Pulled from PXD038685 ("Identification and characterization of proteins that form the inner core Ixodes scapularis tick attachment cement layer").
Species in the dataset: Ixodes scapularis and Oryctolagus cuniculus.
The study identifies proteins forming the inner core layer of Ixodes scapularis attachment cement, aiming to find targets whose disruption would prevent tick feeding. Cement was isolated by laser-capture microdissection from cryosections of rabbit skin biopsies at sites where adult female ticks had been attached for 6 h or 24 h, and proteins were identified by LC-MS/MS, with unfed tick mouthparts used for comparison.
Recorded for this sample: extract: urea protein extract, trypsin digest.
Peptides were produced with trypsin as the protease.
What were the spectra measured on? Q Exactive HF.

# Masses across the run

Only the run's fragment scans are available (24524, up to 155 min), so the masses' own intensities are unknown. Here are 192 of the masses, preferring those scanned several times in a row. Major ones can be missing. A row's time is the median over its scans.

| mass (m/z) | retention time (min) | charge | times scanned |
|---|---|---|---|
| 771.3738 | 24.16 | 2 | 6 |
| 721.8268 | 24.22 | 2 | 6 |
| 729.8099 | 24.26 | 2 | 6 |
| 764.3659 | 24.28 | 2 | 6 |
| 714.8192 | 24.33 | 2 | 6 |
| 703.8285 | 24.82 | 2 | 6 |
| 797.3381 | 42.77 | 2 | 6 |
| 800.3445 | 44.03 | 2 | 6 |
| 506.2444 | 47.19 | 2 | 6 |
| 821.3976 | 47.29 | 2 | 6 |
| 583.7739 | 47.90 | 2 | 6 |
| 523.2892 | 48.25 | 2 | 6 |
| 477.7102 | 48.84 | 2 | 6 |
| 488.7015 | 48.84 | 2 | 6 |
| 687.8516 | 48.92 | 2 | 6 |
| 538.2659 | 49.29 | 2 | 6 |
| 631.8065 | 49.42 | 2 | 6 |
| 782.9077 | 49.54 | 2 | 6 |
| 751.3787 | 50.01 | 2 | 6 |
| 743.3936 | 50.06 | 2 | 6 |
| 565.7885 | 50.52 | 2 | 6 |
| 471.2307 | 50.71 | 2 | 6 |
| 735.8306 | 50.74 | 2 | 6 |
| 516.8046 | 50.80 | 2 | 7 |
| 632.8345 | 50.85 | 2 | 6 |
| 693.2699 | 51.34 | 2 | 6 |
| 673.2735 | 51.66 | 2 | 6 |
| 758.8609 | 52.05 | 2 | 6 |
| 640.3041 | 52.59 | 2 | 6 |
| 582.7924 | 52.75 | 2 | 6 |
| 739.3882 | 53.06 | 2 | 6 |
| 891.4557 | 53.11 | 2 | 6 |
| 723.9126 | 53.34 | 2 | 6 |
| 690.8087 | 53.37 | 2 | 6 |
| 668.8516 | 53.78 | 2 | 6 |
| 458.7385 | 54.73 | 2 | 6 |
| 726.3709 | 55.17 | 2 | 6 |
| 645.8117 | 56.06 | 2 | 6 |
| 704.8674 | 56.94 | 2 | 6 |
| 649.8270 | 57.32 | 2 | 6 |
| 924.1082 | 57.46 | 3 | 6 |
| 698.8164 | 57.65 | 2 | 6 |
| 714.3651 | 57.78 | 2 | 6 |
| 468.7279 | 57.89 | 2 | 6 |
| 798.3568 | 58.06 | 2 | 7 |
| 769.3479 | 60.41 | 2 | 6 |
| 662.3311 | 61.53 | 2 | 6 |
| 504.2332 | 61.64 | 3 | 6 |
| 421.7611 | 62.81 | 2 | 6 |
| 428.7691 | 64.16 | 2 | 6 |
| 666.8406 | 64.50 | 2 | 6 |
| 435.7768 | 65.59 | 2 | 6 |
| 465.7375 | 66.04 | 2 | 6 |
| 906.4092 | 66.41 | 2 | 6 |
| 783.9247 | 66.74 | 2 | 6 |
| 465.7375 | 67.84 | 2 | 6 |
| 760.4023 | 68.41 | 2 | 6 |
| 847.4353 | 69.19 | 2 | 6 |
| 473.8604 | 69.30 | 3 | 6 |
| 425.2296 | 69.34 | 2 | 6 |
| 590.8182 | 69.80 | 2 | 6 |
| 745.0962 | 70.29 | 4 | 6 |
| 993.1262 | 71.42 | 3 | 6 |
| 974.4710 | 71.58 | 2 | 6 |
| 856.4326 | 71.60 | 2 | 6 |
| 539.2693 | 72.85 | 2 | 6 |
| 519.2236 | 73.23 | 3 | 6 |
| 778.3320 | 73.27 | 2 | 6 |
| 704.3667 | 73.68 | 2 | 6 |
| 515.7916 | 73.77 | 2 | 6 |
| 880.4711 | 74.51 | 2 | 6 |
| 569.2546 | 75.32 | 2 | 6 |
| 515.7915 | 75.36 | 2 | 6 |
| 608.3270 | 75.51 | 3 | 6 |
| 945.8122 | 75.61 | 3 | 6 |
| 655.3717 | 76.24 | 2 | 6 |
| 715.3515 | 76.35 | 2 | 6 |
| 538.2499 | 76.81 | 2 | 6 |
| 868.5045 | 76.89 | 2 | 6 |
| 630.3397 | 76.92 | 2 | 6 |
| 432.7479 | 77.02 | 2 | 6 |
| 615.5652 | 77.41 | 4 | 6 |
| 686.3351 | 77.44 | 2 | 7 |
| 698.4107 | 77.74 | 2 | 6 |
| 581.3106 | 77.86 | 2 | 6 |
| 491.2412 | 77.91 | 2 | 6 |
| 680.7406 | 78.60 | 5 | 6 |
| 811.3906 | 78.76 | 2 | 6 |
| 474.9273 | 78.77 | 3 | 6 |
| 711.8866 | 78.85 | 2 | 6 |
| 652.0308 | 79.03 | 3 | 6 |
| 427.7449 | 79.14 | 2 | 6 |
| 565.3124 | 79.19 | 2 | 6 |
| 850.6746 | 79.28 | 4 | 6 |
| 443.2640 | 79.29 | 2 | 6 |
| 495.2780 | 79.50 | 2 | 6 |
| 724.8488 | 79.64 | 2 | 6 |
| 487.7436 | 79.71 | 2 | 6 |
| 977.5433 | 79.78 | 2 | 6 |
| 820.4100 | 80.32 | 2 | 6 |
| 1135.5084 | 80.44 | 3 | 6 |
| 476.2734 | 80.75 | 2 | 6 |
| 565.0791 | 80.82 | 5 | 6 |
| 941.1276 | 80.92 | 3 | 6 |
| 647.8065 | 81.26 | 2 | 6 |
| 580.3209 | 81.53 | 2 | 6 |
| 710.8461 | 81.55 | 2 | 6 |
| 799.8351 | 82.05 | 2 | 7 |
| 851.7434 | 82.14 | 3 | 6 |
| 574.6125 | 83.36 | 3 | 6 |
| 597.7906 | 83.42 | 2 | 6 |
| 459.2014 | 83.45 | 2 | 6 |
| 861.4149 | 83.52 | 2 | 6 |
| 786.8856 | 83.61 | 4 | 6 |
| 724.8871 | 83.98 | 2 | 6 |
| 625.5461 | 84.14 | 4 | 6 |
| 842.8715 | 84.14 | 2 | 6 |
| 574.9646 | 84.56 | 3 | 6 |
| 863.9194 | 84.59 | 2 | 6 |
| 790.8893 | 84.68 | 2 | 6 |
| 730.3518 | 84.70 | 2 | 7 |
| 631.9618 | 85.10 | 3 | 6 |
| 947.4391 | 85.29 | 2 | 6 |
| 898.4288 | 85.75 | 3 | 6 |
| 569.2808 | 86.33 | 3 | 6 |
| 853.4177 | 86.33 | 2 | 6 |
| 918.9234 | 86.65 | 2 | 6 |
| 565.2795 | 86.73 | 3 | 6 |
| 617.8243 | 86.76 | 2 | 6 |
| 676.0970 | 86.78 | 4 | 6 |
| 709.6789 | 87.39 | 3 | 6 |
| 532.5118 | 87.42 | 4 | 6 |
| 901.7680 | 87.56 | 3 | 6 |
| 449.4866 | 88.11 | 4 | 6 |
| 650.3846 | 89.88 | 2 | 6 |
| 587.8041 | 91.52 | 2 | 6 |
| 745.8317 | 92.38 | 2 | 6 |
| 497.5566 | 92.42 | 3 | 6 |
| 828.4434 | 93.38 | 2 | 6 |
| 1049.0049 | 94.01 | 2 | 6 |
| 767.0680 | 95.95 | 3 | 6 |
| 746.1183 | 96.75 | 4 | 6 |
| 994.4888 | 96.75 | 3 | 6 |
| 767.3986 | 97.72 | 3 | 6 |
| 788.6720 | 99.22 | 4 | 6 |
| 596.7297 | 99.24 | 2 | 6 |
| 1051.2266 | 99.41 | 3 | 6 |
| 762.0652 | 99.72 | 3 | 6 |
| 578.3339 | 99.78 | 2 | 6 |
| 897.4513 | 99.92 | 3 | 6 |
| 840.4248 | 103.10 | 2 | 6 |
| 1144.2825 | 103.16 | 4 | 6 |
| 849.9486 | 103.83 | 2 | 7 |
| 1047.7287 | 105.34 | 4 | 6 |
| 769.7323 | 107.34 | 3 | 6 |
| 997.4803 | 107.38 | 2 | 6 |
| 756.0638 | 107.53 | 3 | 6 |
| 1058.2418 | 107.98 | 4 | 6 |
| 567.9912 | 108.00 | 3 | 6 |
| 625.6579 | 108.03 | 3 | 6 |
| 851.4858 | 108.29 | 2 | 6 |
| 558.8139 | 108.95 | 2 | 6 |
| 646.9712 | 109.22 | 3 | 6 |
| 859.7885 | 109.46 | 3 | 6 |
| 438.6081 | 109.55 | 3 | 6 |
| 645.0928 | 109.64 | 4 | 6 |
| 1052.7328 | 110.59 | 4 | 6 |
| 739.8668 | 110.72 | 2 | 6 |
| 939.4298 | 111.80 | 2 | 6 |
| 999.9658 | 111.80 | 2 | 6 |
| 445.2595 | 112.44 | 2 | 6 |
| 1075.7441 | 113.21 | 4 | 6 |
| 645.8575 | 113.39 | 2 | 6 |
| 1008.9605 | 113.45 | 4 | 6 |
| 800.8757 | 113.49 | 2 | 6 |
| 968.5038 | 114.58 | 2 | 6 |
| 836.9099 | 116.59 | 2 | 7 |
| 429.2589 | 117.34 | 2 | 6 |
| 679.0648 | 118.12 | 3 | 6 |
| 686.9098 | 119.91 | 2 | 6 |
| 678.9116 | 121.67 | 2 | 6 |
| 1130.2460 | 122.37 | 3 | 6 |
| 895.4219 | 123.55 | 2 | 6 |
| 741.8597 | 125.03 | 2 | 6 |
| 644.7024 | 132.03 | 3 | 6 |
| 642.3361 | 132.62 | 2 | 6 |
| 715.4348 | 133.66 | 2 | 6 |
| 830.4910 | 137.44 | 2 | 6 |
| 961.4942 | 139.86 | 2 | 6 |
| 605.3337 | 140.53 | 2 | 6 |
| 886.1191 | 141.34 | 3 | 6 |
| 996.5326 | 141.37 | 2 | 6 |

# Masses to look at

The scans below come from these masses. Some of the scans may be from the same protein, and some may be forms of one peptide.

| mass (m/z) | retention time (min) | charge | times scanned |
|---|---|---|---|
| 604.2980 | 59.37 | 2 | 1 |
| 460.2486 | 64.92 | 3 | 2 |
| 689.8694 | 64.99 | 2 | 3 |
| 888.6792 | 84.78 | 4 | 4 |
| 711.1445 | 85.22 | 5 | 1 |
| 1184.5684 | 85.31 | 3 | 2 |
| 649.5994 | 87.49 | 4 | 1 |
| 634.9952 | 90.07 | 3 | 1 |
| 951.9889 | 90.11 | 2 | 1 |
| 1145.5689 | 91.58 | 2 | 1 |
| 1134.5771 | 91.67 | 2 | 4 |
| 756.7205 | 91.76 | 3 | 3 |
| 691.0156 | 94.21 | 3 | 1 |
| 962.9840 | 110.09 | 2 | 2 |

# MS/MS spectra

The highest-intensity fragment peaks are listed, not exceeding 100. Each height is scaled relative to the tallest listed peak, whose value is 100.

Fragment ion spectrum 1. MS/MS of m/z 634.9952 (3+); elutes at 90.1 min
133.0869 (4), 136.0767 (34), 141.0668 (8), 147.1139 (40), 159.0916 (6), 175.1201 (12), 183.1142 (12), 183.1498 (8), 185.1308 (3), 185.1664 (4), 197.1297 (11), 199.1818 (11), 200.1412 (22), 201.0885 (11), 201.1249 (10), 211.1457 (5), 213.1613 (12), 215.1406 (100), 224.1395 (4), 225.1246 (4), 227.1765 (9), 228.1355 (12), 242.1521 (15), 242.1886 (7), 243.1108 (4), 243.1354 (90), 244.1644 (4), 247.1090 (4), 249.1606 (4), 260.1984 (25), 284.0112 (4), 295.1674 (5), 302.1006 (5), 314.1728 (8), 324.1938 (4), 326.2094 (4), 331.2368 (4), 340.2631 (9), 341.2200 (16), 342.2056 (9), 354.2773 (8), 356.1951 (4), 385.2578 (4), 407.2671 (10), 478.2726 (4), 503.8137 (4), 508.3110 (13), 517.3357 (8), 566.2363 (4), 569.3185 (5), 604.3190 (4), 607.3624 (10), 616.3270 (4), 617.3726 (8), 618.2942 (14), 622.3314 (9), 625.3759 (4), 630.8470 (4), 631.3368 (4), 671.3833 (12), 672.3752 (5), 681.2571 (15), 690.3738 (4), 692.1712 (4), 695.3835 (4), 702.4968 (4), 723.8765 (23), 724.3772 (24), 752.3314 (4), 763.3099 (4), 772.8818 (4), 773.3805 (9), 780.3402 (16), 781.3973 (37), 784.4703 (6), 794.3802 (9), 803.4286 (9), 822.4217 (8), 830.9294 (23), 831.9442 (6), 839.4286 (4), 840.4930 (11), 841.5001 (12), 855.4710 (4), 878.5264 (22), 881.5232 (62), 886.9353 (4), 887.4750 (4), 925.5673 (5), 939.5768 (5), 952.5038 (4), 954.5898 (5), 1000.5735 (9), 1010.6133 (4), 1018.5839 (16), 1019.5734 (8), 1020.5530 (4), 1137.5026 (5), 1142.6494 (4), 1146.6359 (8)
Ions assigned: 147.1139 = y1; 260.1984 = y2; 407.2671 = y3; 508.3110 = y4; 671.3833 = y5; 784.4703 = y6; 881.5232 = y7; 1018.5839 = y8; 1146.6359 = y9; 630.8470 = y10++; 723.8765 = y12++; 781.3973 = y13++; 830.9294 = y14++; 243.1354 = b2; 342.2056 = b3; 242.1886 = y2-H2O; 1000.5735 = y8-H2O; 622.3314 = y10-NH3++; 772.8818 = y13-NH3++; 822.4217 = y14-NH3++; 886.9353 = y15-NH3++; 225.1246 = b2-H2O; 324.1938 = b3-H2O; 215.1406 = a2; 183.1498 = int PL-CO; 211.1457 = int PL; 243.1108 = int NQ; 302.1006 = int N(deam)GE; 136.0767 = immonium Y; 724.3772 = y12++ iso1
Rank 1: IEVN(deam)GENQHPLYTFLK
Certainty: good, 90%
Other candidates: IEVNGEN(deam)QHPLYTFLK - speculative, 5%
Localization is not certain.
Protein: Glutathione peroxidase (Q4PMF0)

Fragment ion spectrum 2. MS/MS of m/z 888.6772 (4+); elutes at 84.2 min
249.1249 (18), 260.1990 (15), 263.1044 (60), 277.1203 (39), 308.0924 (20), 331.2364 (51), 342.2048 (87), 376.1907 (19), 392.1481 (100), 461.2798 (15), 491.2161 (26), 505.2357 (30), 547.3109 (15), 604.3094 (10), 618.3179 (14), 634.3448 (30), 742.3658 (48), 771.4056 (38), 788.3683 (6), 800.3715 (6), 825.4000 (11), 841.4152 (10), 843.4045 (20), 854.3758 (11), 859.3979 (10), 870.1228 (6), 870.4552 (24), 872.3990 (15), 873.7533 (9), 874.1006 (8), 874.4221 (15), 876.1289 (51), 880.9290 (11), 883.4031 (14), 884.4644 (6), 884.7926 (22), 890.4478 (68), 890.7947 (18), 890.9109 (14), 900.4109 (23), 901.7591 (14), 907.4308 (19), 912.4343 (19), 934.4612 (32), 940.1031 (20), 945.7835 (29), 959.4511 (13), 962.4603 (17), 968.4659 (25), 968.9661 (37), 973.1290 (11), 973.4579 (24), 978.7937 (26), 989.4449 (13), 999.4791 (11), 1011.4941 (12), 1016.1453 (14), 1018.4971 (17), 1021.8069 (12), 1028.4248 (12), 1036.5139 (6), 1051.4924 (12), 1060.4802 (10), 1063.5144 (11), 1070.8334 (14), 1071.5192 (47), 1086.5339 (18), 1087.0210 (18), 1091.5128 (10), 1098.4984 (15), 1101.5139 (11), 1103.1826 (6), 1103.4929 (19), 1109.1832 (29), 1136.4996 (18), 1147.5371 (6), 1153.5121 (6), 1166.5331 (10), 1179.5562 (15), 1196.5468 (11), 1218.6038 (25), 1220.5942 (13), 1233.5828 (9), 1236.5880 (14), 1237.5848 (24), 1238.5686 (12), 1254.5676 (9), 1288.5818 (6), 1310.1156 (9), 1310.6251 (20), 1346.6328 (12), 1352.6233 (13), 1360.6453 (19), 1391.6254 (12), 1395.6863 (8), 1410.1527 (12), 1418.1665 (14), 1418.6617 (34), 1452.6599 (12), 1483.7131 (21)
Ions assigned: 260.1990 = y2; 331.2364 = y3; 547.3109 = y5; 634.3448 = y6; 771.4056 = y7; 934.4612 = y8; 1071.5192 = y9; 1218.6038 = y10; 1346.6328 = y11; 1483.7131 = y12; 742.3658 = y12++; 843.4045 = y14++; 968.4659 = y16++; 1086.5339 = y18++; 1179.5562 = y20++; 1236.5880 = y21++; 1310.1156 = y22++; 873.7533 = y22+++; 1360.6453 = y23++; 907.4308 = y23+++; 1418.1665 = y24++; 945.7835 = y24+++; 978.7937 = y25+++; 1021.8069 = y26+++; 1070.8334 = y27+++; 1109.1832 = y28+++; 342.2048 = b3; 618.3179 = b5; 973.4579 = b24+++; 890.9109 = y15-H2O++; 959.4511 = y16-H2O++; 1233.5828 = b11-H2O; 800.3715 = b14-NH3++; 968.9661 = b17-NH3++; 249.1249 = int TF; 263.1044 = int DF; 277.1203 = int FE; 376.1907 = int IDF; 392.1481 = int DFE; 491.2161 = int DFEV; 505.2357 = int IDFE; 1310.6251 = y22++ iso1; 1418.6617 = y24++ iso1
Rank 1: IIDFEVDTFNGEHVHLSDHQFHYHSTDALK
Certainty: firm, 99%
Protein: Hemelipoglycoprotein, putative (IscW_ISCW021709, B7Q406)

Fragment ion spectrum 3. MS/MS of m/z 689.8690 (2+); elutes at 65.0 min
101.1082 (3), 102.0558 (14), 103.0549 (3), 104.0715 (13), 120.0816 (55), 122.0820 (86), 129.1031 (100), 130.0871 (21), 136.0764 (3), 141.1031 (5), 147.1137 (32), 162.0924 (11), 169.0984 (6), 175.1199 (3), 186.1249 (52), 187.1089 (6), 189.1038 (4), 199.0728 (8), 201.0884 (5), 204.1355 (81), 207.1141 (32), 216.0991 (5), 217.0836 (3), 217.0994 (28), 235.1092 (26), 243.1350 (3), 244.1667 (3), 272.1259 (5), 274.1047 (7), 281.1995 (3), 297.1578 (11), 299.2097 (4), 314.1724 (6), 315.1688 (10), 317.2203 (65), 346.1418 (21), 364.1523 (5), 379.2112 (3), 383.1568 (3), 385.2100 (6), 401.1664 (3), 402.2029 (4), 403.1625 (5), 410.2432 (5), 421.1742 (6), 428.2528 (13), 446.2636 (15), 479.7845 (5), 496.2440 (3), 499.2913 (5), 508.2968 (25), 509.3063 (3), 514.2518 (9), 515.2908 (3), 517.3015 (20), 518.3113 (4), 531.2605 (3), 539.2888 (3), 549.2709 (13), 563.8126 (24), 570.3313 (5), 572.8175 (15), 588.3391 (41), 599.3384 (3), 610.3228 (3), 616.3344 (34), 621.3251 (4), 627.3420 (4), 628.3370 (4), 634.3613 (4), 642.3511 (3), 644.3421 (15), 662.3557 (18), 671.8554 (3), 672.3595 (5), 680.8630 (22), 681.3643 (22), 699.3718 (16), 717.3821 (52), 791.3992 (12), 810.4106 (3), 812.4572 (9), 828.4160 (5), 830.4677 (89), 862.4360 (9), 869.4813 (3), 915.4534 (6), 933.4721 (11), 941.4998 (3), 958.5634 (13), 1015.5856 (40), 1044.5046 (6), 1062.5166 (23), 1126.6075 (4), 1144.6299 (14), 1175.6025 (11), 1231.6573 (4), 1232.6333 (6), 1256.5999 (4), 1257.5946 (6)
Ions assigned: 147.1137 = y1; 204.1355 = y2; 317.2203 = y3; 446.2636 = y4; 517.3015 = y5; 588.3391 = y6; 717.3821 = y7; 830.4677 = y8; 958.5634 = y9; 479.7845 = y9++; 1015.5856 = y10; 508.2968 = y10++; 1144.6299 = y11; 572.8175 = y11++; 1231.6573 = y12; 616.3344 = y12++; 235.1092 = b2; 364.1523 = b3; 421.1742 = b4; 549.2709 = b5; 662.3557 = b6; 791.3992 = b7; 862.4360 = b8; 933.4721 = b9; 1062.5166 = b10; 1175.6025 = b11; 1232.6333 = b12; 129.1031 = y1-H2O; 130.0871 = y1-NH3; 186.1249 = y2-H2O; 187.1089 = y2-NH3; 299.2097 = y3-H2O; 428.2528 = y4-H2O; 499.2913 = y5-H2O; 570.3313 = y6-H2O; 699.3718 = y7-H2O; 812.4572 = y8-H2O; 1126.6075 = y11-H2O; 563.8126 = y11-H2O++; 217.0994 = b2-H2O; 346.1418 = b3-H2O; 403.1625 = b4-H2O; 531.2605 = b5-H2O; 644.3421 = b6-H2O; 1044.5046 = b10-H2O; 207.1141 = a2; 634.3613 = a6; 680.8630 = precursor-H2O++; 199.0728 = int SE-H2O; 201.0884 = int EA; 217.0836 = int SE; 243.1350 = int LE; 272.1259 = int EAA; 274.1047 = int SEG; 297.1578 = int EGK-H2O; 314.1724 = int LEA; 315.1688 = int EGK; 385.2100 = int LEAA; 401.1664 = int EAAE; 402.2029 = int SEGK; 101.1082 = immonium K; 102.0558 = immonium E; 120.0816 = immonium F; 681.3643 = precursor-H2O++ iso1
Rank 1: FSEGKLEAAELGK
Certainty: firm, 99%
Protein: Hemelipoglycoprotein, putative (IscW_ISCW021709, B7Q406)

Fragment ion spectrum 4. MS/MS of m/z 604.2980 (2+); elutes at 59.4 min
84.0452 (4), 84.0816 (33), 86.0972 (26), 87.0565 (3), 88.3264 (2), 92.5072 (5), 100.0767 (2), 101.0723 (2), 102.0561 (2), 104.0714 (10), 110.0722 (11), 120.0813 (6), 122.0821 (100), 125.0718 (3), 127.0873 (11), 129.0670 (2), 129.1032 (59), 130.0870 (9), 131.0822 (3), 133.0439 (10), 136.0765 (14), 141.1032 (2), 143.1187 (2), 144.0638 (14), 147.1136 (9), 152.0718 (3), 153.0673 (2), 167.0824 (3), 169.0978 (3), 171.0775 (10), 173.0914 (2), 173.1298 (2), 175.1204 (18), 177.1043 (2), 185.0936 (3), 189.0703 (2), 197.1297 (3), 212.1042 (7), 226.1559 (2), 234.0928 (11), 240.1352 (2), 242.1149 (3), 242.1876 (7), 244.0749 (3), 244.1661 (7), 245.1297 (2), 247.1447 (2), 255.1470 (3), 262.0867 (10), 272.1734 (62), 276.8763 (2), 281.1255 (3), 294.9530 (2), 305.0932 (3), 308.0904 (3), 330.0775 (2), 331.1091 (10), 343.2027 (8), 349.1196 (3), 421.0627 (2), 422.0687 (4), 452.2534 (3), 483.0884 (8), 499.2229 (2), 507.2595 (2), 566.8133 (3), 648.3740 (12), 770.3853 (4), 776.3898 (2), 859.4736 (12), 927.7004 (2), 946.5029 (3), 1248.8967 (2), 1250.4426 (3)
Ions assigned: 147.1136 = y1; 452.2534 = y4; 648.3740 = y6; 859.4736 = y8; 946.5029 = y9; 262.0867 = b2; 349.1196 = b3; 129.1032 = y1-H2O; 130.0870 = y1-NH3; 244.0749 = b2-H2O; 331.1091 = b3-H2O; 133.0439 = a1; 234.0928 = a2; 84.0816 = immonium K-NH3; 87.0565 = immonium N; 120.0813 = immonium F
Rank 1: C(cam)TSPNPVFSAK
Certainty: firm, 98%
Protein: Glutathione peroxidase (Q4PMF0)

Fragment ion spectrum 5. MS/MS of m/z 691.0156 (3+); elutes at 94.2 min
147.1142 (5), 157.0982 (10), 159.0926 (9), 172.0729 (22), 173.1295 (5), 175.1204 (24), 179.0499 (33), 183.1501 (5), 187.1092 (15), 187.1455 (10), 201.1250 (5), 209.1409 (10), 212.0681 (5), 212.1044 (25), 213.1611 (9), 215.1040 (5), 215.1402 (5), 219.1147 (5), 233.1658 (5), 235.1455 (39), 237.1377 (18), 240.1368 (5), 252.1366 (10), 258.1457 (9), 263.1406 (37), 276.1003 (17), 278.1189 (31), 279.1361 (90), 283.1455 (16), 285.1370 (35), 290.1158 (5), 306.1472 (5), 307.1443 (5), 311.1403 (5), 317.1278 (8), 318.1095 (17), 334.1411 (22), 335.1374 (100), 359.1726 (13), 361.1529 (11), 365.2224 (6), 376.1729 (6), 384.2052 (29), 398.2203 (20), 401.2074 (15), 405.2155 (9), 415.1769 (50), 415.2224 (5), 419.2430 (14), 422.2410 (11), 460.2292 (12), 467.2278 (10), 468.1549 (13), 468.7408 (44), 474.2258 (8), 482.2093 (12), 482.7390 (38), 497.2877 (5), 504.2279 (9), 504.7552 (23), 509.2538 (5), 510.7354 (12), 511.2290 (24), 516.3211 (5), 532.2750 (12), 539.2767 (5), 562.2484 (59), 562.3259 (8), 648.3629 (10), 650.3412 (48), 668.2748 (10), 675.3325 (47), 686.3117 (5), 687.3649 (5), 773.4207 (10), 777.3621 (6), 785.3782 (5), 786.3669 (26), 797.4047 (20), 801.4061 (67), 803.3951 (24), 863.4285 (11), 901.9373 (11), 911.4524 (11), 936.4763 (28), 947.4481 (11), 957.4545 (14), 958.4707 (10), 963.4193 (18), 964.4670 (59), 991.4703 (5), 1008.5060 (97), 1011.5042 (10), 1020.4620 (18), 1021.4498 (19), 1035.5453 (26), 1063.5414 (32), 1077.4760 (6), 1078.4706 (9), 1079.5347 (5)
Ions assigned: 147.1142 = y1; 422.2410 = y3; 650.3412 = y5; 797.4047 = y6; 911.4524 = y7; 1008.5060 = y8; 504.7552 = y8++; 263.1406 = b2; 419.2430 = b3; 687.3649 = b6; 801.4061 = b7; 401.2074 = b7++; 964.4670 = b8; 482.7390 = b8++; 1063.5414 = b9; 532.2750 = b9++; 258.1457 = y2-NH3; 405.2155 = y3-NH3; 991.4703 = y8-NH3; 947.4481 = b8-NH3; 474.2258 = b8-NH3++; 235.1455 = a2; 936.4763 = a8; 1035.5453 = a9; 359.1726 = int PNF; 376.1729 = int FPM; 504.2279 = int PMFQ
Rank 1: YVRPGNNYVPNFPMFQK
Certainty: firm, 99%
Protein: Glutathione peroxidase (Q4PMF0)

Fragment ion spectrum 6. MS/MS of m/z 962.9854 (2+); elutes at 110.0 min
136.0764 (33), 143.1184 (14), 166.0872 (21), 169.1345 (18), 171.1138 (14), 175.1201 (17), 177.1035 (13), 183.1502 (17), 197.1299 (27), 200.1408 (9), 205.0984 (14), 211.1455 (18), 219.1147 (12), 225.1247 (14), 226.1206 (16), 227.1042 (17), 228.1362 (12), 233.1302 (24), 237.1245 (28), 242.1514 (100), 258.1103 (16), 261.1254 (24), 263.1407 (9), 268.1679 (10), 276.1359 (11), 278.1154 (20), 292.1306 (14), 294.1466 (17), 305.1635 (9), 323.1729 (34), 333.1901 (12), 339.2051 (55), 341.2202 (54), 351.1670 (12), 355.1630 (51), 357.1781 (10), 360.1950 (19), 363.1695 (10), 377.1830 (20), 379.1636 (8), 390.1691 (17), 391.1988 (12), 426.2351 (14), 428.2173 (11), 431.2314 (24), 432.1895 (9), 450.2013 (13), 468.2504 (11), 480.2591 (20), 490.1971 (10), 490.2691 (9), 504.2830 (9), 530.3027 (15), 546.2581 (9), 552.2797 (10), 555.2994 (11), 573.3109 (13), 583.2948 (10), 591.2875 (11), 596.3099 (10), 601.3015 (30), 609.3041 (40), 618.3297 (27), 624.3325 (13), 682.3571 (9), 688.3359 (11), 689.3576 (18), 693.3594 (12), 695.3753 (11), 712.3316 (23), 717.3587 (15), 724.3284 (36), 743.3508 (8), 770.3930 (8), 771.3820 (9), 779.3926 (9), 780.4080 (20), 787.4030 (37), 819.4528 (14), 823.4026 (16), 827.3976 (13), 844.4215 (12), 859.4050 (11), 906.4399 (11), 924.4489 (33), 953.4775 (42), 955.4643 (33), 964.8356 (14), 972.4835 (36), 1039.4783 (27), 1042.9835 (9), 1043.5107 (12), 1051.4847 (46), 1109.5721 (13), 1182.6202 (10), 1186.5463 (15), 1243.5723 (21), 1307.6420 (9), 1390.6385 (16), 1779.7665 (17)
Ions assigned: 166.0872 = y1; 237.1245 = y2; 953.4775 = y9; 1307.6420 = y12; 242.1514 = b2; 341.2202 = b3; 504.2830 = b4; 618.3297 = b5; 844.4215 = b7; 972.4835 = b8; 1182.6202 = b10; 219.1147 = y2-H2O; 225.1247 = b2-NH3; 601.3015 = b5-NH3; 827.3976 = b7-NH3; 955.4643 = b8-NH3; 276.1359 = int GFA; 292.1306 = int SGF; 339.2051 = int QPL; 355.1630 = int PEQ; 363.1695 = int SGFA; 377.1830 = int VYN; 379.1636 = int SSGF; 391.1988 = int QVY; 426.2351 = int PLQS; 468.2504 = int EQPL; 693.3594 = int PEQPLQ; 136.0764 = immonium Y
Rank 1: LQVYNPEQPLQSSGFAF
Certainty: firm, 98%
Protein: Hemelipoglycoprotein, putative (IscW_ISCW021709, B7Q406)

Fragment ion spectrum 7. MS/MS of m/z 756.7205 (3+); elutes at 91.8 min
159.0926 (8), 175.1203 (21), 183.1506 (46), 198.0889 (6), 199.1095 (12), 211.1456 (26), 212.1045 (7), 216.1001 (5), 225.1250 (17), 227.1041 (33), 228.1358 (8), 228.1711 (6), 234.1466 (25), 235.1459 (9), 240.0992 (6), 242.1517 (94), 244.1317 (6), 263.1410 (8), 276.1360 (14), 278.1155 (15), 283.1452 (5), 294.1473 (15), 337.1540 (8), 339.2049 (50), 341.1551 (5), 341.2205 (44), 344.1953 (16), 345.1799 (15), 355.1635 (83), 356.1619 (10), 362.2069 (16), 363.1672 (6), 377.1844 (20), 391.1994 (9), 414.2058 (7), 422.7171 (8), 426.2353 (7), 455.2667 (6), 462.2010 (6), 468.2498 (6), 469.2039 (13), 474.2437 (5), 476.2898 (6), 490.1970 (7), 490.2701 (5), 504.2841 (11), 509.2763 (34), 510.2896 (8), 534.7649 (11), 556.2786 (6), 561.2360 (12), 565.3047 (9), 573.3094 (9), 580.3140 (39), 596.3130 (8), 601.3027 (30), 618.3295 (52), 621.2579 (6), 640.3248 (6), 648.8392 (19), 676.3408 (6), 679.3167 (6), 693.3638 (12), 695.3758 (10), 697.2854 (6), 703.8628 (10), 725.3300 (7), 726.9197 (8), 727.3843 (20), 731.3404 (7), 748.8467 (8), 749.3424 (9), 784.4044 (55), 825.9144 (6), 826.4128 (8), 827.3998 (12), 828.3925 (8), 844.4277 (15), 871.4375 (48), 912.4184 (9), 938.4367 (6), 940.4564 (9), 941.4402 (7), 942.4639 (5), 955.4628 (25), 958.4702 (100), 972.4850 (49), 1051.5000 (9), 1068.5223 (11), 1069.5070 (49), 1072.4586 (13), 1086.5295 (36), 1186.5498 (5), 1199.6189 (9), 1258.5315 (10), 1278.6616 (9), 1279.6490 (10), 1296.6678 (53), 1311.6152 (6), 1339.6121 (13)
Against scan 6, this peptide measures about 343.18 Da heavier. Shared peaks include scan 6's b2, b3, b4, b5, b7 and b8. Moved by the same mass: that scan's y1 to 509.2763 (y4 here), y2 to 580.3140 (y5 here), y9 to 1296.6678 (y12 here).
Ions assigned: 234.1466 = y2; 362.2069 = y3; 509.2763 = y4; 580.3140 = y5; 727.3843 = y6; 784.4044 = y7; 871.4375 = y8; 958.4702 = y9; 1086.5295 = y10; 1199.6189 = y11; 1296.6678 = y12; 648.8392 = y12++; 825.9144 = y15++; 676.3408 = y18+++; 242.1517 = b2; 341.2205 = b3; 504.2841 = b4; 618.3295 = b5; 844.4277 = b7; 972.4850 = b8; 344.1953 = y3-H2O; 345.1799 = y3-NH3; 940.4564 = y9-H2O; 941.4402 = y9-NH3; 1068.5223 = y10-H2O; 1069.5070 = y10-NH3; 534.7649 = y10-H2O++; 1278.6616 = y12-H2O; 1279.6490 = y12-NH3; 640.3248 = y12-NH3++; 703.8628 = y13-H2O++; 225.1250 = b2-NH3; 601.3027 = b5-NH3; 826.4128 = b7-H2O; 827.3998 = b7-NH3; 955.4628 = b8-NH3; 476.2898 = a4; 183.1506 = int PL-CO; 198.0889 = int QS-H2O; 199.1095 = int PE-CO; 211.1456 = int PL; 212.1045 = int NP; 216.1001 = int QS; 227.1041 = int PE; 228.1358 = int QV; 235.1459 = int VY-CO; 263.1410 = int VY; 276.1360 = int FQ; 278.1155 = int YN; 337.1540 = int PEQ-H2O; 339.2049 = int QPL; 355.1635 = int PEQ; 363.1672 = int FQS; 377.1844 = int VYN; 391.1994 = int QVY; 426.2353 = int PLQS; 468.2498 = int EQPL; 565.3047 = int PEQPL; 693.3638 = int PEQPLQ
Rank 1: LQVYNPEQPLQSSGFAFQSK
Certainty: firm, 99%
Protein: Hemelipoglycoprotein, putative (IscW_ISCW021709, B7Q406)

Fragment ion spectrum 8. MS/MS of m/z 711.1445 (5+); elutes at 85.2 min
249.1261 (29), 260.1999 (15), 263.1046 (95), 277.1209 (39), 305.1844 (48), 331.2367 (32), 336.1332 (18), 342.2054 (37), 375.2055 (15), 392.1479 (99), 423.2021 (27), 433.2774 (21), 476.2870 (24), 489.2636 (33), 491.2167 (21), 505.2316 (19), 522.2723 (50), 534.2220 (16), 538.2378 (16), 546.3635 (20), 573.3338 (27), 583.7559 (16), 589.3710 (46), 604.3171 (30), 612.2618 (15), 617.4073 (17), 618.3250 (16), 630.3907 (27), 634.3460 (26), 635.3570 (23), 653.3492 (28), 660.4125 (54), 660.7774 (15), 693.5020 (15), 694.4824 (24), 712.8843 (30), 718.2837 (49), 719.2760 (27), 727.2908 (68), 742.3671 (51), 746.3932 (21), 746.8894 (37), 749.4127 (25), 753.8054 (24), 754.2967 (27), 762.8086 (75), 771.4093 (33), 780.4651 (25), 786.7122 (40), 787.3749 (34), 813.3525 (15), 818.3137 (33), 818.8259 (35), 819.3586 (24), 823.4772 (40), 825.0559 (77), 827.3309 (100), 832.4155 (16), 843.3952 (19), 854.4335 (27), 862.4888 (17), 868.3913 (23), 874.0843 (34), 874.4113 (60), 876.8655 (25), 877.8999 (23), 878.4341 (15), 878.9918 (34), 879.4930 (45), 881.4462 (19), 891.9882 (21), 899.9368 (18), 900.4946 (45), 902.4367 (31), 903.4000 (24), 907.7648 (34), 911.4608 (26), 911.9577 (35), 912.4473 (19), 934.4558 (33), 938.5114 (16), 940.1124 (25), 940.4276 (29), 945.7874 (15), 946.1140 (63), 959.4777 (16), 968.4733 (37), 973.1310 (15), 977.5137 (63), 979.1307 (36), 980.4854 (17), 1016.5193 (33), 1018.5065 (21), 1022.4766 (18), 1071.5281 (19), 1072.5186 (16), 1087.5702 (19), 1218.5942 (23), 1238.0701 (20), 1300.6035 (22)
The same neutral mass as scan 2, at another charge. Shared peaks include that scan's y7, y8, y9, y10, y12++, y14++, y16++ and y24+++.
Ions assigned: 260.1999 = y2; 331.2367 = y3; 634.3460 = y6; 771.4093 = y7; 934.4558 = y8; 1071.5281 = y9; 1218.5942 = y10; 742.3671 = y12++; 843.3952 = y14++; 899.9368 = y15++; 968.4733 = y16++; 786.7122 = y20+++; 945.7874 = y24+++; 342.2054 = b3; 618.3250 = b5; 832.4155 = b7; 959.4777 = y16-H2O++; 1300.6035 = b22-H2O++
Rank 1: IIDFEVDTFNGEHVHLSDHQFHYHSTDALK
Certainty: firm, 99%
Protein: Hemelipoglycoprotein, putative (IscW_ISCW021709, B7Q406)

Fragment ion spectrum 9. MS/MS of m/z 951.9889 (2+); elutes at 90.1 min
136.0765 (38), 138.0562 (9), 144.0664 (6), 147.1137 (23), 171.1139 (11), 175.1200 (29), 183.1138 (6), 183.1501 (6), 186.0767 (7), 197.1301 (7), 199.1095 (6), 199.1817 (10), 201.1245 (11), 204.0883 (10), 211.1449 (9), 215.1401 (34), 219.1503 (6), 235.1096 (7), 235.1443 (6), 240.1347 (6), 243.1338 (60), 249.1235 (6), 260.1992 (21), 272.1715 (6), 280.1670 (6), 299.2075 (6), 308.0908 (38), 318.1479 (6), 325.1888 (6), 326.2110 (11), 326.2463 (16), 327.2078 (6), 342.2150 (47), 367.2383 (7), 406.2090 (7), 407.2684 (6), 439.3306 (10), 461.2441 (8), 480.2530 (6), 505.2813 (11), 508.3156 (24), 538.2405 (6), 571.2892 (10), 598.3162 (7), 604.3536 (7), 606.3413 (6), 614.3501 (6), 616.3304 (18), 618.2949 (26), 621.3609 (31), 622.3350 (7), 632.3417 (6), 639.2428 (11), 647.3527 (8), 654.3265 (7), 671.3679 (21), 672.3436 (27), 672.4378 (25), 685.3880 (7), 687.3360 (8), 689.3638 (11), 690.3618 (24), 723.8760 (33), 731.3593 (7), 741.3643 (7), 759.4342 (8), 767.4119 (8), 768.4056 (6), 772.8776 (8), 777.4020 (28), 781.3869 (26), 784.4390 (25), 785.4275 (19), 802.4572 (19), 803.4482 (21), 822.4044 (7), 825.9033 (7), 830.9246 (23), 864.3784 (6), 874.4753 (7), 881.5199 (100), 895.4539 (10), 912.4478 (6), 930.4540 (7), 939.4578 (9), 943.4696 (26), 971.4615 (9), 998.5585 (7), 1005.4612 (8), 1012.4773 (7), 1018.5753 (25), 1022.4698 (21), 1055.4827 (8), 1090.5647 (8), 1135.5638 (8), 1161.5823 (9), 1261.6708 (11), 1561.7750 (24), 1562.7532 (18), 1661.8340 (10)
The same neutral mass as scan 1, at another charge and at about the same time. The peaks in common include that scan's y3, y4, y5, y7, y8, y12++, y13++ and y14++.
Ions assigned: 147.1137 = y1; 260.1992 = y2; 407.2684 = y3; 508.3156 = y4; 671.3679 = y5; 881.5199 = y7; 1018.5753 = y8; 723.8760 = y12++; 1561.7750 = y13; 781.3869 = y13++; 830.9246 = y14++; 895.4539 = y15++; 243.1338 = b2; 1022.4698 = b9; 822.4044 = b14++; 622.3350 = y10-NH3++; 772.8776 = y13-NH3++; 215.1401 = a2; 943.4696 = precursor-NH3++; 136.0765 = immonium Y
Rank 1: IEVN(deam)GENQHPLYTFLK
Certainty: fair, 70%
Other candidates: IEVNGEN(deam)QHPLYTFLK - speculative, 25%
Localization is not certain.
Protein: Glutathione peroxidase (Q4PMF0)

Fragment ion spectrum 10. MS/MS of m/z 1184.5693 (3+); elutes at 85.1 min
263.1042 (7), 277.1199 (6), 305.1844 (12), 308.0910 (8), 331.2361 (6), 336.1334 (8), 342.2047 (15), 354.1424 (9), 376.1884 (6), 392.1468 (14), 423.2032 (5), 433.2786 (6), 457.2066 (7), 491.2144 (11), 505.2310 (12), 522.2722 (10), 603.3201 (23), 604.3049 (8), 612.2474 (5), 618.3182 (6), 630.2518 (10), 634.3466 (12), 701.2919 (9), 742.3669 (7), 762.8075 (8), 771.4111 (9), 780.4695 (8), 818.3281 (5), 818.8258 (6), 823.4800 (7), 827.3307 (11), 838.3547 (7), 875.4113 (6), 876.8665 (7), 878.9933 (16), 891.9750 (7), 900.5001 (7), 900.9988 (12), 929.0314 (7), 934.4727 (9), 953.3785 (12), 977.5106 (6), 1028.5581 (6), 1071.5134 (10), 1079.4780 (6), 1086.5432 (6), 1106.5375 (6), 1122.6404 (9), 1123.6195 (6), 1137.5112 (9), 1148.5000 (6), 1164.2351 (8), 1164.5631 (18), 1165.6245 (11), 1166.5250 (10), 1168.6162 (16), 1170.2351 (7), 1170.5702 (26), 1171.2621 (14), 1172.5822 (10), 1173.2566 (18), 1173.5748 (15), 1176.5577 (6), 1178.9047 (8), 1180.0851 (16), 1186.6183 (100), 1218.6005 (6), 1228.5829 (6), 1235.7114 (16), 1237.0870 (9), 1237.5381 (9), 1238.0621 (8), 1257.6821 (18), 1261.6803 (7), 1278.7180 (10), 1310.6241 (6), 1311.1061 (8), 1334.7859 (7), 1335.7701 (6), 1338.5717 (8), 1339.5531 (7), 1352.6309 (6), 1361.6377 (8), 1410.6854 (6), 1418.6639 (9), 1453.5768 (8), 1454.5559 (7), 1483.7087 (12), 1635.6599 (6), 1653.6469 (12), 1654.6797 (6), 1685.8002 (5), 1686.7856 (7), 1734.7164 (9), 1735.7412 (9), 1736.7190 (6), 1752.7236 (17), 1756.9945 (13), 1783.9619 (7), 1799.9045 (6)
The same neutral mass as scan 8, at another charge and at about the same time. The peaks in common include that scan's b5, y3, y6, y7, y8, y9, y10 and y12++.
Ions assigned: 331.2361 = y3; 634.3466 = y6; 771.4111 = y7; 934.4727 = y8; 1071.5134 = y9; 1218.6005 = y10; 1483.7087 = y12; 742.3669 = y12++; 1685.8002 = y14; 1086.5432 = y18++; 342.2047 = b3; 618.3182 = b5; 1170.5702 = y20-H2O++; 1176.5577 = b10-H2O; 1178.9047 = precursor-NH3+++
Rank 1: IIDFEVDTFNGEHVHLSDHQFHYHSTDALK
Certainty: good, 90%
Protein: Hemelipoglycoprotein, putative (IscW_ISCW021709, B7Q406)

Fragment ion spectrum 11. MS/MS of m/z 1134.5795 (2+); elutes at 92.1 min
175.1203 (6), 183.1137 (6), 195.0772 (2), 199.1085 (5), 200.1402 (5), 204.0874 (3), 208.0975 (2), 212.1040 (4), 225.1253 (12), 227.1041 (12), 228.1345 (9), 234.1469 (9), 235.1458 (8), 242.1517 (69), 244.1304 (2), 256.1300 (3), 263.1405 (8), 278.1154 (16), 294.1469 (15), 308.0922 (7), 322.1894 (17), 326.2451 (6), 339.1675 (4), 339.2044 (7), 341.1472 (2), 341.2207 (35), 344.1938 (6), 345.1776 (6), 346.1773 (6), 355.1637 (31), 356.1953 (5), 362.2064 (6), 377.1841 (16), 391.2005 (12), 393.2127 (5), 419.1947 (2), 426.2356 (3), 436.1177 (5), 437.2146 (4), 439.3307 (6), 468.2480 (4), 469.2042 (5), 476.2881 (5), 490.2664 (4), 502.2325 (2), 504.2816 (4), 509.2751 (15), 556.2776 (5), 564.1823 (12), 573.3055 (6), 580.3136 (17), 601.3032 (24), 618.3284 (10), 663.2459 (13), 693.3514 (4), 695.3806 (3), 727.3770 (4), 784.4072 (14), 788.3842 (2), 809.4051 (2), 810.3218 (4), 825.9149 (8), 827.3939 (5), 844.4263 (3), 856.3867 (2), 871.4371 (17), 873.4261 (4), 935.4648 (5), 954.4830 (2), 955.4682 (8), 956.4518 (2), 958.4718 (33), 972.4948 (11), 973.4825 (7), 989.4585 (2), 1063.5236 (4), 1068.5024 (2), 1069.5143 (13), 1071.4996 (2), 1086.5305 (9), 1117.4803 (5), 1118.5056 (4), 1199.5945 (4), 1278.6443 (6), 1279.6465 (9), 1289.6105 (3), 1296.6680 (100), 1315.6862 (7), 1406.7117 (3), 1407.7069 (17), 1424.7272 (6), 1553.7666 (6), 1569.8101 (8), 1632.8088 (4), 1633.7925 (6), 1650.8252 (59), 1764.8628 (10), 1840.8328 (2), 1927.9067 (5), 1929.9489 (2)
Same neutral mass as scan 7, in a different charge state and at about the same time. Recurring here: scan 7's y5, y6, y7, y8, y9, y10, y12 and y15++.
Ions assigned: 234.1469 = y2; 362.2064 = y3; 509.2751 = y4; 580.3136 = y5; 727.3770 = y6; 784.4072 = y7; 871.4371 = y8; 958.4718 = y9; 1086.5305 = y10; 1296.6680 = y12; 1424.7272 = y13; 1553.7666 = y14; 1650.8252 = y15; 825.9149 = y15++; 1764.8628 = y16; 242.1517 = b2; 341.2207 = b3; 504.2816 = b4; 618.3284 = b5; 844.4263 = b7; 344.1938 = y3-H2O; 345.1776 = y3-NH3; 1279.6465 = y12-NH3; 1406.7117 = y13-H2O; 1407.7069 = y13-NH3; 1632.8088 = y15-H2O; 1633.7925 = y15-NH3; 225.1253 = b2-NH3; 601.3032 = b5-NH3; 827.3939 = b7-NH3; 954.4830 = b8-H2O; 476.2881 = a4; 199.1085 = int PE-CO; 200.1402 = int QV-CO; 212.1040 = int NP; 227.1041 = int PE; 228.1345 = int QV; 235.1458 = int VY-CO; 263.1405 = int VY; 278.1154 = int YN; 339.2044 = int QPL; 341.1472 = int NPE; 355.1637 = int PEQ; 377.1841 = int VYN; 391.2005 = int QVY; 426.2356 = int PLQS; 468.2480 = int EQPL; 469.2042 = int NPEQ
Rank 1: LQVYNPEQPLQSSGFAFQSK
Certainty: firm, 99%
Protein: Hemelipoglycoprotein, putative (IscW_ISCW021709, B7Q406)

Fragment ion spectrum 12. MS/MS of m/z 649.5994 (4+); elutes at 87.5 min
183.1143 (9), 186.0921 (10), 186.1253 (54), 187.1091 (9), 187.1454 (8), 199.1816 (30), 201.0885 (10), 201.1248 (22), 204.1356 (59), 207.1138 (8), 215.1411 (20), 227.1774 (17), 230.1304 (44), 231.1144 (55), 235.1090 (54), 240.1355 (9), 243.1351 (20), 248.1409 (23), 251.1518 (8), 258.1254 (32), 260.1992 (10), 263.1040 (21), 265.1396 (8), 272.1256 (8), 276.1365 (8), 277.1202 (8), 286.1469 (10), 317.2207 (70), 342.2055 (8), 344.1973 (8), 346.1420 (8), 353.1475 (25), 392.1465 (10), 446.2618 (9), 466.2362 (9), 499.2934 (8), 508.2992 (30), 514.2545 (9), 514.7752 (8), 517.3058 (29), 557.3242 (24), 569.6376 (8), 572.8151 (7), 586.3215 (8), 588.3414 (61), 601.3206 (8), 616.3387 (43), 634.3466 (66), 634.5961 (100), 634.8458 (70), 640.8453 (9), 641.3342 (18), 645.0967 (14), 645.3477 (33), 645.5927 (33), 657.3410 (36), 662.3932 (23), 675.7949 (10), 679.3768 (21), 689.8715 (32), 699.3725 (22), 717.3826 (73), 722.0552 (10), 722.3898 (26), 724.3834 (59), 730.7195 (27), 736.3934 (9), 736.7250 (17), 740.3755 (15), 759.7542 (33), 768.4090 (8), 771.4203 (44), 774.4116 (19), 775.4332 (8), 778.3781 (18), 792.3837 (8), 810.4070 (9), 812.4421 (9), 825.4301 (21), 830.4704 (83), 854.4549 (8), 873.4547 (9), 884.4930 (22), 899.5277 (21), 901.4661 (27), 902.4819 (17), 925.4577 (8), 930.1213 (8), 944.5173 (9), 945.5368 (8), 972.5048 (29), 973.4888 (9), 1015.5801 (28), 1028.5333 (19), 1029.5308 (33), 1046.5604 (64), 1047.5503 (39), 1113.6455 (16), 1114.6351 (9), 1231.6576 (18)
Relative to scan 3, this peptide measures about 1216.65 Da heavier. Shared peaks include scan 3's y6, y7, y8, y10, y10++, y11++, y12 and y12++.
Ions assigned: 204.1356 = y2; 317.2207 = y3; 446.2618 = y4; 517.3058 = y5; 588.3414 = y6; 717.3826 = y7; 830.4704 = y8; 1015.5801 = y10; 508.2992 = y10++; 572.8151 = y11++; 1231.6576 = y12; 616.3387 = y12++; 689.8715 = y13++; 775.4332 = y14++; 641.3342 = y18+++; 736.3934 = y20+++; 276.1365 = b2; 771.4203 = b6; 1046.5604 = b9; 186.1253 = y2-H2O; 187.1091 = y2-NH3; 499.2934 = y5-H2O; 699.3725 = y7-H2O; 812.4421 = y8-H2O; 258.1254 = b2-H2O; 657.3410 = b5-NH3; 901.4661 = b7-NH3; 972.5048 = b8-NH3; 1028.5333 = b9-H2O; 1029.5308 = b9-NH3; 514.7752 = b9-H2O++; 810.4070 = b14-H2O++; 248.1409 = a2; 645.0967 = precursor-H2O++++; 645.3477 = precursor-NH3++++; 201.0885 = int EA; 207.1138 = int FS-CO; 215.1411 = int IE-CO; 235.1090 = int FS; 243.1351 = int IE; 272.1256 = int EAA; 645.5927 = precursor-NH3++++ iso1; 736.7250 = y20+++ iso1
Rank 1: QFIERPFAGK(carb)FSEGKLEAAELGK
Certainty: good, 90%
Protein: Hemelipoglycoprotein, putative (IscW_ISCW021709, B7Q406)

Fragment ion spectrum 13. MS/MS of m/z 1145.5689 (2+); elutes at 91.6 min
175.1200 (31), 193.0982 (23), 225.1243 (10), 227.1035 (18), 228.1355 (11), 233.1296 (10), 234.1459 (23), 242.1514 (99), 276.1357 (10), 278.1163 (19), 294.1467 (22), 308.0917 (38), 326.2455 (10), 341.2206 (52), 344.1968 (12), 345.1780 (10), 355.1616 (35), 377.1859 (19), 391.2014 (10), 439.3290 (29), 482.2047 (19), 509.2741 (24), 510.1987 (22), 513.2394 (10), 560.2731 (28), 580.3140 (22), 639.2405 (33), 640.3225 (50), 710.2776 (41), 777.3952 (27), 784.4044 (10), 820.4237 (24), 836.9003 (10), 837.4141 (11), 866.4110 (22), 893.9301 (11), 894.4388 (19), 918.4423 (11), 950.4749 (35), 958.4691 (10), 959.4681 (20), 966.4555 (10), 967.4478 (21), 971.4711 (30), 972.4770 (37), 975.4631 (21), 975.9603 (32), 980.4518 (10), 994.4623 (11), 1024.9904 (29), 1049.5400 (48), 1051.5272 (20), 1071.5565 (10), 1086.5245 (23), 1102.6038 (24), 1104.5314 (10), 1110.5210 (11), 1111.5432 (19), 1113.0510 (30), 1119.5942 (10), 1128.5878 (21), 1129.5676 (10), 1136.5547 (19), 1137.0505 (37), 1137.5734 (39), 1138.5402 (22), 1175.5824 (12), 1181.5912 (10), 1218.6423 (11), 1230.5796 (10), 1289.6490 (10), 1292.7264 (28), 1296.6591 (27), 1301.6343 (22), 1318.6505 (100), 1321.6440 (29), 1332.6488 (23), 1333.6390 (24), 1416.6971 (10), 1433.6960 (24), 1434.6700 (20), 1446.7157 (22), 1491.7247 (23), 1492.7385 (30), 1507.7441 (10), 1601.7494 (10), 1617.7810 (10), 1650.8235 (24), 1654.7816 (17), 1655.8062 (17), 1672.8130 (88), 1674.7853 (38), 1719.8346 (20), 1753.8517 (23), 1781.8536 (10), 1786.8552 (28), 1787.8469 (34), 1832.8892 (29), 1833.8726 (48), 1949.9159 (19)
Relative to scan 11, the neutral mass is about 21.98 Da heavier. The peaks in common include scan 11's b3, y2, y4, y5, y7, y9, y10 and y12. Moved by the same mass, divided by the ion's charge: scan 11's b7 to 866.4110, y15 to 1672.8130, y15++ to 836.9003, y16 to 1786.8552.
Ions assigned: 234.1459 = y2; 509.2741 = y4; 580.3140 = y5; 784.4044 = y7; 958.4691 = y9; 1086.5245 = y10; 1296.6591 = y12; 1672.8130 = y15; 836.9003 = y15++; 1786.8552 = y16; 893.9301 = y16++; 1949.9159 = y17; 975.4631 = y17++; 1024.9904 = y18++; 242.1514 = b2; 341.2206 = b3; 866.4110 = b7; 994.4623 = b8; 1332.6488 = b11; 1781.8536 = b16; 344.1968 = y3-H2O; 345.1780 = y3-NH3; 1181.5912 = y11-H2O; 640.3225 = y12-NH3++; 1654.7816 = y15-H2O; 1655.8062 = y15-NH3; 966.4555 = y17-H2O++; 225.1243 = b2-NH3; 1753.8517 = a16; 1136.5547 = precursor-H2O++; 1137.0505 = precursor-NH3++; 276.1357 = int GFA; 377.1859 = int VYN; 391.2014 = int QVY; 894.4388 = y16++ iso1; 975.9603 = y17++ iso1; 1787.8469 = y16 iso1
Rank 1: LQVYNPEQPLQSSGFAFQSK plus a sodium ion in place of a proton (+21.982 Da), site not determined
Certainty: good, 90%
Protein: Hemelipoglycoprotein, putative (IscW_ISCW021709, B7Q406)

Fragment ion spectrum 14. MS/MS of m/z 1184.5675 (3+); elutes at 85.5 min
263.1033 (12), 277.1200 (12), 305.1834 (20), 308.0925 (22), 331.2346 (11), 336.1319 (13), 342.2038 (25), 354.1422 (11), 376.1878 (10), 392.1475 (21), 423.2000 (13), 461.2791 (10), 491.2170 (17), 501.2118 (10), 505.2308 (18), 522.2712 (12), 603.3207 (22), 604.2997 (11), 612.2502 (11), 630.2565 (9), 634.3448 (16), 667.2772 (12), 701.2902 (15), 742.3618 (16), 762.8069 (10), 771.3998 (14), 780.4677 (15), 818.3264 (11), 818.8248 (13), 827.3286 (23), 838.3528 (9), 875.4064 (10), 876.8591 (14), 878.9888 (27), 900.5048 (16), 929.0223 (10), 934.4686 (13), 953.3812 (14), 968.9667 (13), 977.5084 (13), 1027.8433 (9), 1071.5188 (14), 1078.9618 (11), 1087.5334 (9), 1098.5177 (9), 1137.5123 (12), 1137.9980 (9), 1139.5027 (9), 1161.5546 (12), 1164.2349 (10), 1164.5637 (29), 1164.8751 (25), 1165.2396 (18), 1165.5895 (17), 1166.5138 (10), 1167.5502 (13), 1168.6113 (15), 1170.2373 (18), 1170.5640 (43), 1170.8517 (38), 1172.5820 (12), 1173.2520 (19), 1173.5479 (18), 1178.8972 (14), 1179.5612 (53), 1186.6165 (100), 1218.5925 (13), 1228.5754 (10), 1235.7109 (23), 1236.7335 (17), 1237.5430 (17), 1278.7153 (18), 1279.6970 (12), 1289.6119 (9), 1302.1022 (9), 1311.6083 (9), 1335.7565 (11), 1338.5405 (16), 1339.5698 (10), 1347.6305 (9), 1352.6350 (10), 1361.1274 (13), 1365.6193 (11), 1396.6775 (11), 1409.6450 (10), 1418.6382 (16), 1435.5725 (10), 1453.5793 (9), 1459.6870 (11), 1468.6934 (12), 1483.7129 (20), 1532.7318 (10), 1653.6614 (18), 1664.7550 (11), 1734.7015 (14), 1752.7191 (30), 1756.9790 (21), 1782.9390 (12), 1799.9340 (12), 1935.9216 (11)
Same neutral mass as scan 2, at another charge. Shared peaks include that scan's y6, y7, y8, y9, y10, y12, y12++ and y20++.
Ions assigned: 331.2346 = y3; 634.3448 = y6; 771.3998 = y7; 934.4686 = y8; 1071.5188 = y9; 1218.5925 = y10; 1483.7129 = y12; 742.3618 = y12++; 1935.9216 = y16; 1179.5612 = y20++; 342.2038 = b3; 1167.5502 = b20++; 1459.6870 = b24++; 1170.5640 = y20-H2O++; 1409.6450 = y24-NH3++; 968.9667 = b17-NH3++; 1178.8972 = precursor-NH3+++
Rank 1: IIDFEVDTFNGEHVHLSDHQFHYHSTDALK
Certainty: good, 90%
Protein: Hemelipoglycoprotein, putative (IscW_ISCW021709, B7Q406)

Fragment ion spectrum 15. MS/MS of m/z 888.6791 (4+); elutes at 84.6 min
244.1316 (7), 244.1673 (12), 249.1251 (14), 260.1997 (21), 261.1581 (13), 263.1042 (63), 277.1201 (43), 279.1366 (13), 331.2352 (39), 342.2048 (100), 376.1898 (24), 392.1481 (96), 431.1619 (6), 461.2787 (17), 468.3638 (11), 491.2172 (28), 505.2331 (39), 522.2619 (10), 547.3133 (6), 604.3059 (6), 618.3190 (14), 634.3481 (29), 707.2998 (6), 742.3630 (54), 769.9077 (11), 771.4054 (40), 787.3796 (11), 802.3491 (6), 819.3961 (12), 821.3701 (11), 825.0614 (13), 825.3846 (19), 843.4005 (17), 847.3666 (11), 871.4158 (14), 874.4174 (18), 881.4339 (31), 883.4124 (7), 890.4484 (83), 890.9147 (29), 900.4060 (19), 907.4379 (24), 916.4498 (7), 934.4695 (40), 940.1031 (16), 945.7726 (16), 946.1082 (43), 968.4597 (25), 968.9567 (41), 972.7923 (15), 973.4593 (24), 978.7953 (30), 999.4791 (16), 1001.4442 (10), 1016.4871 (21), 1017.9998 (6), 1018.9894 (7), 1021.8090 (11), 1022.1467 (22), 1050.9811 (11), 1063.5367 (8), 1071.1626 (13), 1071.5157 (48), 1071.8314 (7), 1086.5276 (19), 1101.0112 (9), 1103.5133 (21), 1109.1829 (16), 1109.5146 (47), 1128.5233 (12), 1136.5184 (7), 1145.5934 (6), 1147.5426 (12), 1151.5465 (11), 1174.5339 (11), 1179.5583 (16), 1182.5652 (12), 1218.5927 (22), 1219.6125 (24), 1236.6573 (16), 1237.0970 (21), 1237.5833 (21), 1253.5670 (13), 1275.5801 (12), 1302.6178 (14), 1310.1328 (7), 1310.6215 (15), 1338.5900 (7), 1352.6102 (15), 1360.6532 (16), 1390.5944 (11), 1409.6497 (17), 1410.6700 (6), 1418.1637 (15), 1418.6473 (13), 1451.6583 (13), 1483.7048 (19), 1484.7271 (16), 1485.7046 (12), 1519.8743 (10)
The same neutral mass as scan 8, in a different charge state. Shared peaks include scan 8's y7, y8, y9, y10, y12++, y14++, y16++ and y24+++.
Ions assigned: 260.1997 = y2; 331.2352 = y3; 547.3133 = y5; 634.3481 = y6; 771.4054 = y7; 934.4695 = y8; 1071.5157 = y9; 1218.5927 = y10; 1483.7048 = y12; 742.3630 = y12++; 843.4005 = y14++; 968.4597 = y16++; 1017.9998 = y17++; 1086.5276 = y18++; 1179.5583 = y20++; 1310.1328 = y22++; 1360.6532 = y23++; 907.4379 = y23+++; 1418.1637 = y24++; 945.7726 = y24+++; 978.7953 = y25+++; 1021.8090 = y26+++; 1109.1829 = y28+++; 342.2048 = b3; 618.3190 = b5; 1103.5133 = b19++; 973.4593 = b24+++; 916.4498 = y8-H2O; 890.9147 = y15-H2O++; 1409.6497 = y24-NH3++; 968.9567 = b17-NH3++; 376.1898 = int IDF; 392.1481 = int DFE; 491.2172 = int DFEV; 505.2331 = int IDFE; 946.1082 = y24+++ iso1; 1022.1467 = y26+++ iso1; 1109.5146 = y28+++ iso1
Rank 1: IIDFEVDTFNGEHVHLSDHQFHYHSTDALK
Certainty: firm, 99%
Protein: Hemelipoglycoprotein, putative (IscW_ISCW021709, B7Q406)

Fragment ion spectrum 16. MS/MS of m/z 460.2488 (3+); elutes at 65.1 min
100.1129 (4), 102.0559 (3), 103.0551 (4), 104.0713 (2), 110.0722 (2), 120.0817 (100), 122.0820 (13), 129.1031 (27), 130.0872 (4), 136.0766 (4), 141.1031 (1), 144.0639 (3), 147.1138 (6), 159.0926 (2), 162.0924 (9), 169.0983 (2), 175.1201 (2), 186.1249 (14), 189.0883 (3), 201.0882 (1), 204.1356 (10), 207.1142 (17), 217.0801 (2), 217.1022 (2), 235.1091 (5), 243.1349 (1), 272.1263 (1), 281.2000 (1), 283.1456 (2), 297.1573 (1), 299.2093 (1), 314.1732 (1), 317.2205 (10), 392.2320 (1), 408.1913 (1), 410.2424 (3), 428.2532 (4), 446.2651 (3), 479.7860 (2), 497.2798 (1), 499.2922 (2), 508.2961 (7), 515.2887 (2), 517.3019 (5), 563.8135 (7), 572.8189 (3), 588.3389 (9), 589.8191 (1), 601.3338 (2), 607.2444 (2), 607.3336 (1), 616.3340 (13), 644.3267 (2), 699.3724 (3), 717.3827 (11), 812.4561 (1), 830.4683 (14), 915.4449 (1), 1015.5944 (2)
The same neutral mass as scan 3, in a different charge state and at about the same time. Recurring here: that scan's y6, y7, y8, y9++, y10, y10++, y11++ and y12++.
Ions assigned: 147.1138 = y1; 204.1356 = y2; 317.2205 = y3; 446.2651 = y4; 517.3019 = y5; 588.3389 = y6; 717.3827 = y7; 830.4683 = y8; 479.7860 = y9++; 1015.5944 = y10; 508.2961 = y10++; 572.8189 = y11++; 616.3340 = y12++; 235.1091 = b2; 129.1031 = y1-H2O; 130.0872 = y1-NH3; 186.1249 = y2-H2O; 299.2093 = y3-H2O; 428.2532 = y4-H2O; 499.2922 = y5-H2O; 699.3724 = y7-H2O; 812.4561 = y8-H2O; 563.8135 = y11-H2O++; 607.3336 = y12-H2O++; 207.1142 = a2; 201.0882 = int EA; 243.1349 = int LE; 272.1263 = int EAA; 314.1732 = int LEA; 102.0559 = immonium E; 120.0817 = immonium F
Rank 1: FSEGKLEAAELGK
Certainty: firm, 99%
Protein: Hemelipoglycoprotein, putative (IscW_ISCW021709, B7Q406)

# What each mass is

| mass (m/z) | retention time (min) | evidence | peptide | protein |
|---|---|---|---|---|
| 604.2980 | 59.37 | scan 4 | C(cam)TSPNPVFSAK | Glutathione peroxidase (Q4PMF0) |
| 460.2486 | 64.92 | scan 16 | FSEGKLEAAELGK | Hemelipoglycoprotein, putative (B7Q406) |
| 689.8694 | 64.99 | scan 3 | FSEGKLEAAELGK | Hemelipoglycoprotein, putative (B7Q406) |
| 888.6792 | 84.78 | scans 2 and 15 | IIDFEVDTFNGEHVHLSDHQFHYHSTDALK | Hemelipoglycoprotein, putative (B7Q406) |
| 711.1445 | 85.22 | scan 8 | IIDFEVDTFNGEHVHLSDHQFHYHSTDALK | Hemelipoglycoprotein, putative (B7Q406) |
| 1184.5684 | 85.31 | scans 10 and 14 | IIDFEVDTFNGEHVHLSDHQFHYHSTDALK | Hemelipoglycoprotein, putative (B7Q406) |
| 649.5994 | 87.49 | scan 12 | QFIERPFAGK(carb)FSEGKLEAAELGK | Hemelipoglycoprotein, putative (B7Q406) |
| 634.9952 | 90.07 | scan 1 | IEVN(deam)GENQHPLYTFLK (site uncertain) | Glutathione peroxidase (Q4PMF0) |
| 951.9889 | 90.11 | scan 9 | IEVN(deam)GENQHPLYTFLK (site uncertain) | Glutathione peroxidase (Q4PMF0) |
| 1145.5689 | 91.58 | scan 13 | LQVYNPEQPLQSSGFAFQSK + a sodium ion in place of a proton (+21.982 Da) (site open) | Hemelipoglycoprotein, putative (B7Q406) |
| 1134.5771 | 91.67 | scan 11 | LQVYNPEQPLQSSGFAFQSK | Hemelipoglycoprotein, putative (B7Q406) |
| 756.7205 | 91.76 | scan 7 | LQVYNPEQPLQSSGFAFQSK | Hemelipoglycoprotein, putative (B7Q406) |
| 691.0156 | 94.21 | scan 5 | YVRPGNNYVPNFPMFQK | Glutathione peroxidase (Q4PMF0) |
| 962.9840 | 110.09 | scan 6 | LQVYNPEQPLQSSGFAF | Hemelipoglycoprotein, putative (B7Q406) |

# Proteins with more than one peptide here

- Scans 1, 4, 5 and 9: 3 peptides of Glutathione peroxidase (Q4PMF0). These scans cover residues 121-153 and 156-166 of its 218 residues.
- Scans 2, 3, 6, 7, 8, 10, 11, 12, 13, 14, 15 and 16: 5 peptides of Hemelipoglycoprotein, putative (IscW_ISCW021709, B7Q406). These scans cover residues 32-51 and 65-117 of its 1556 residues.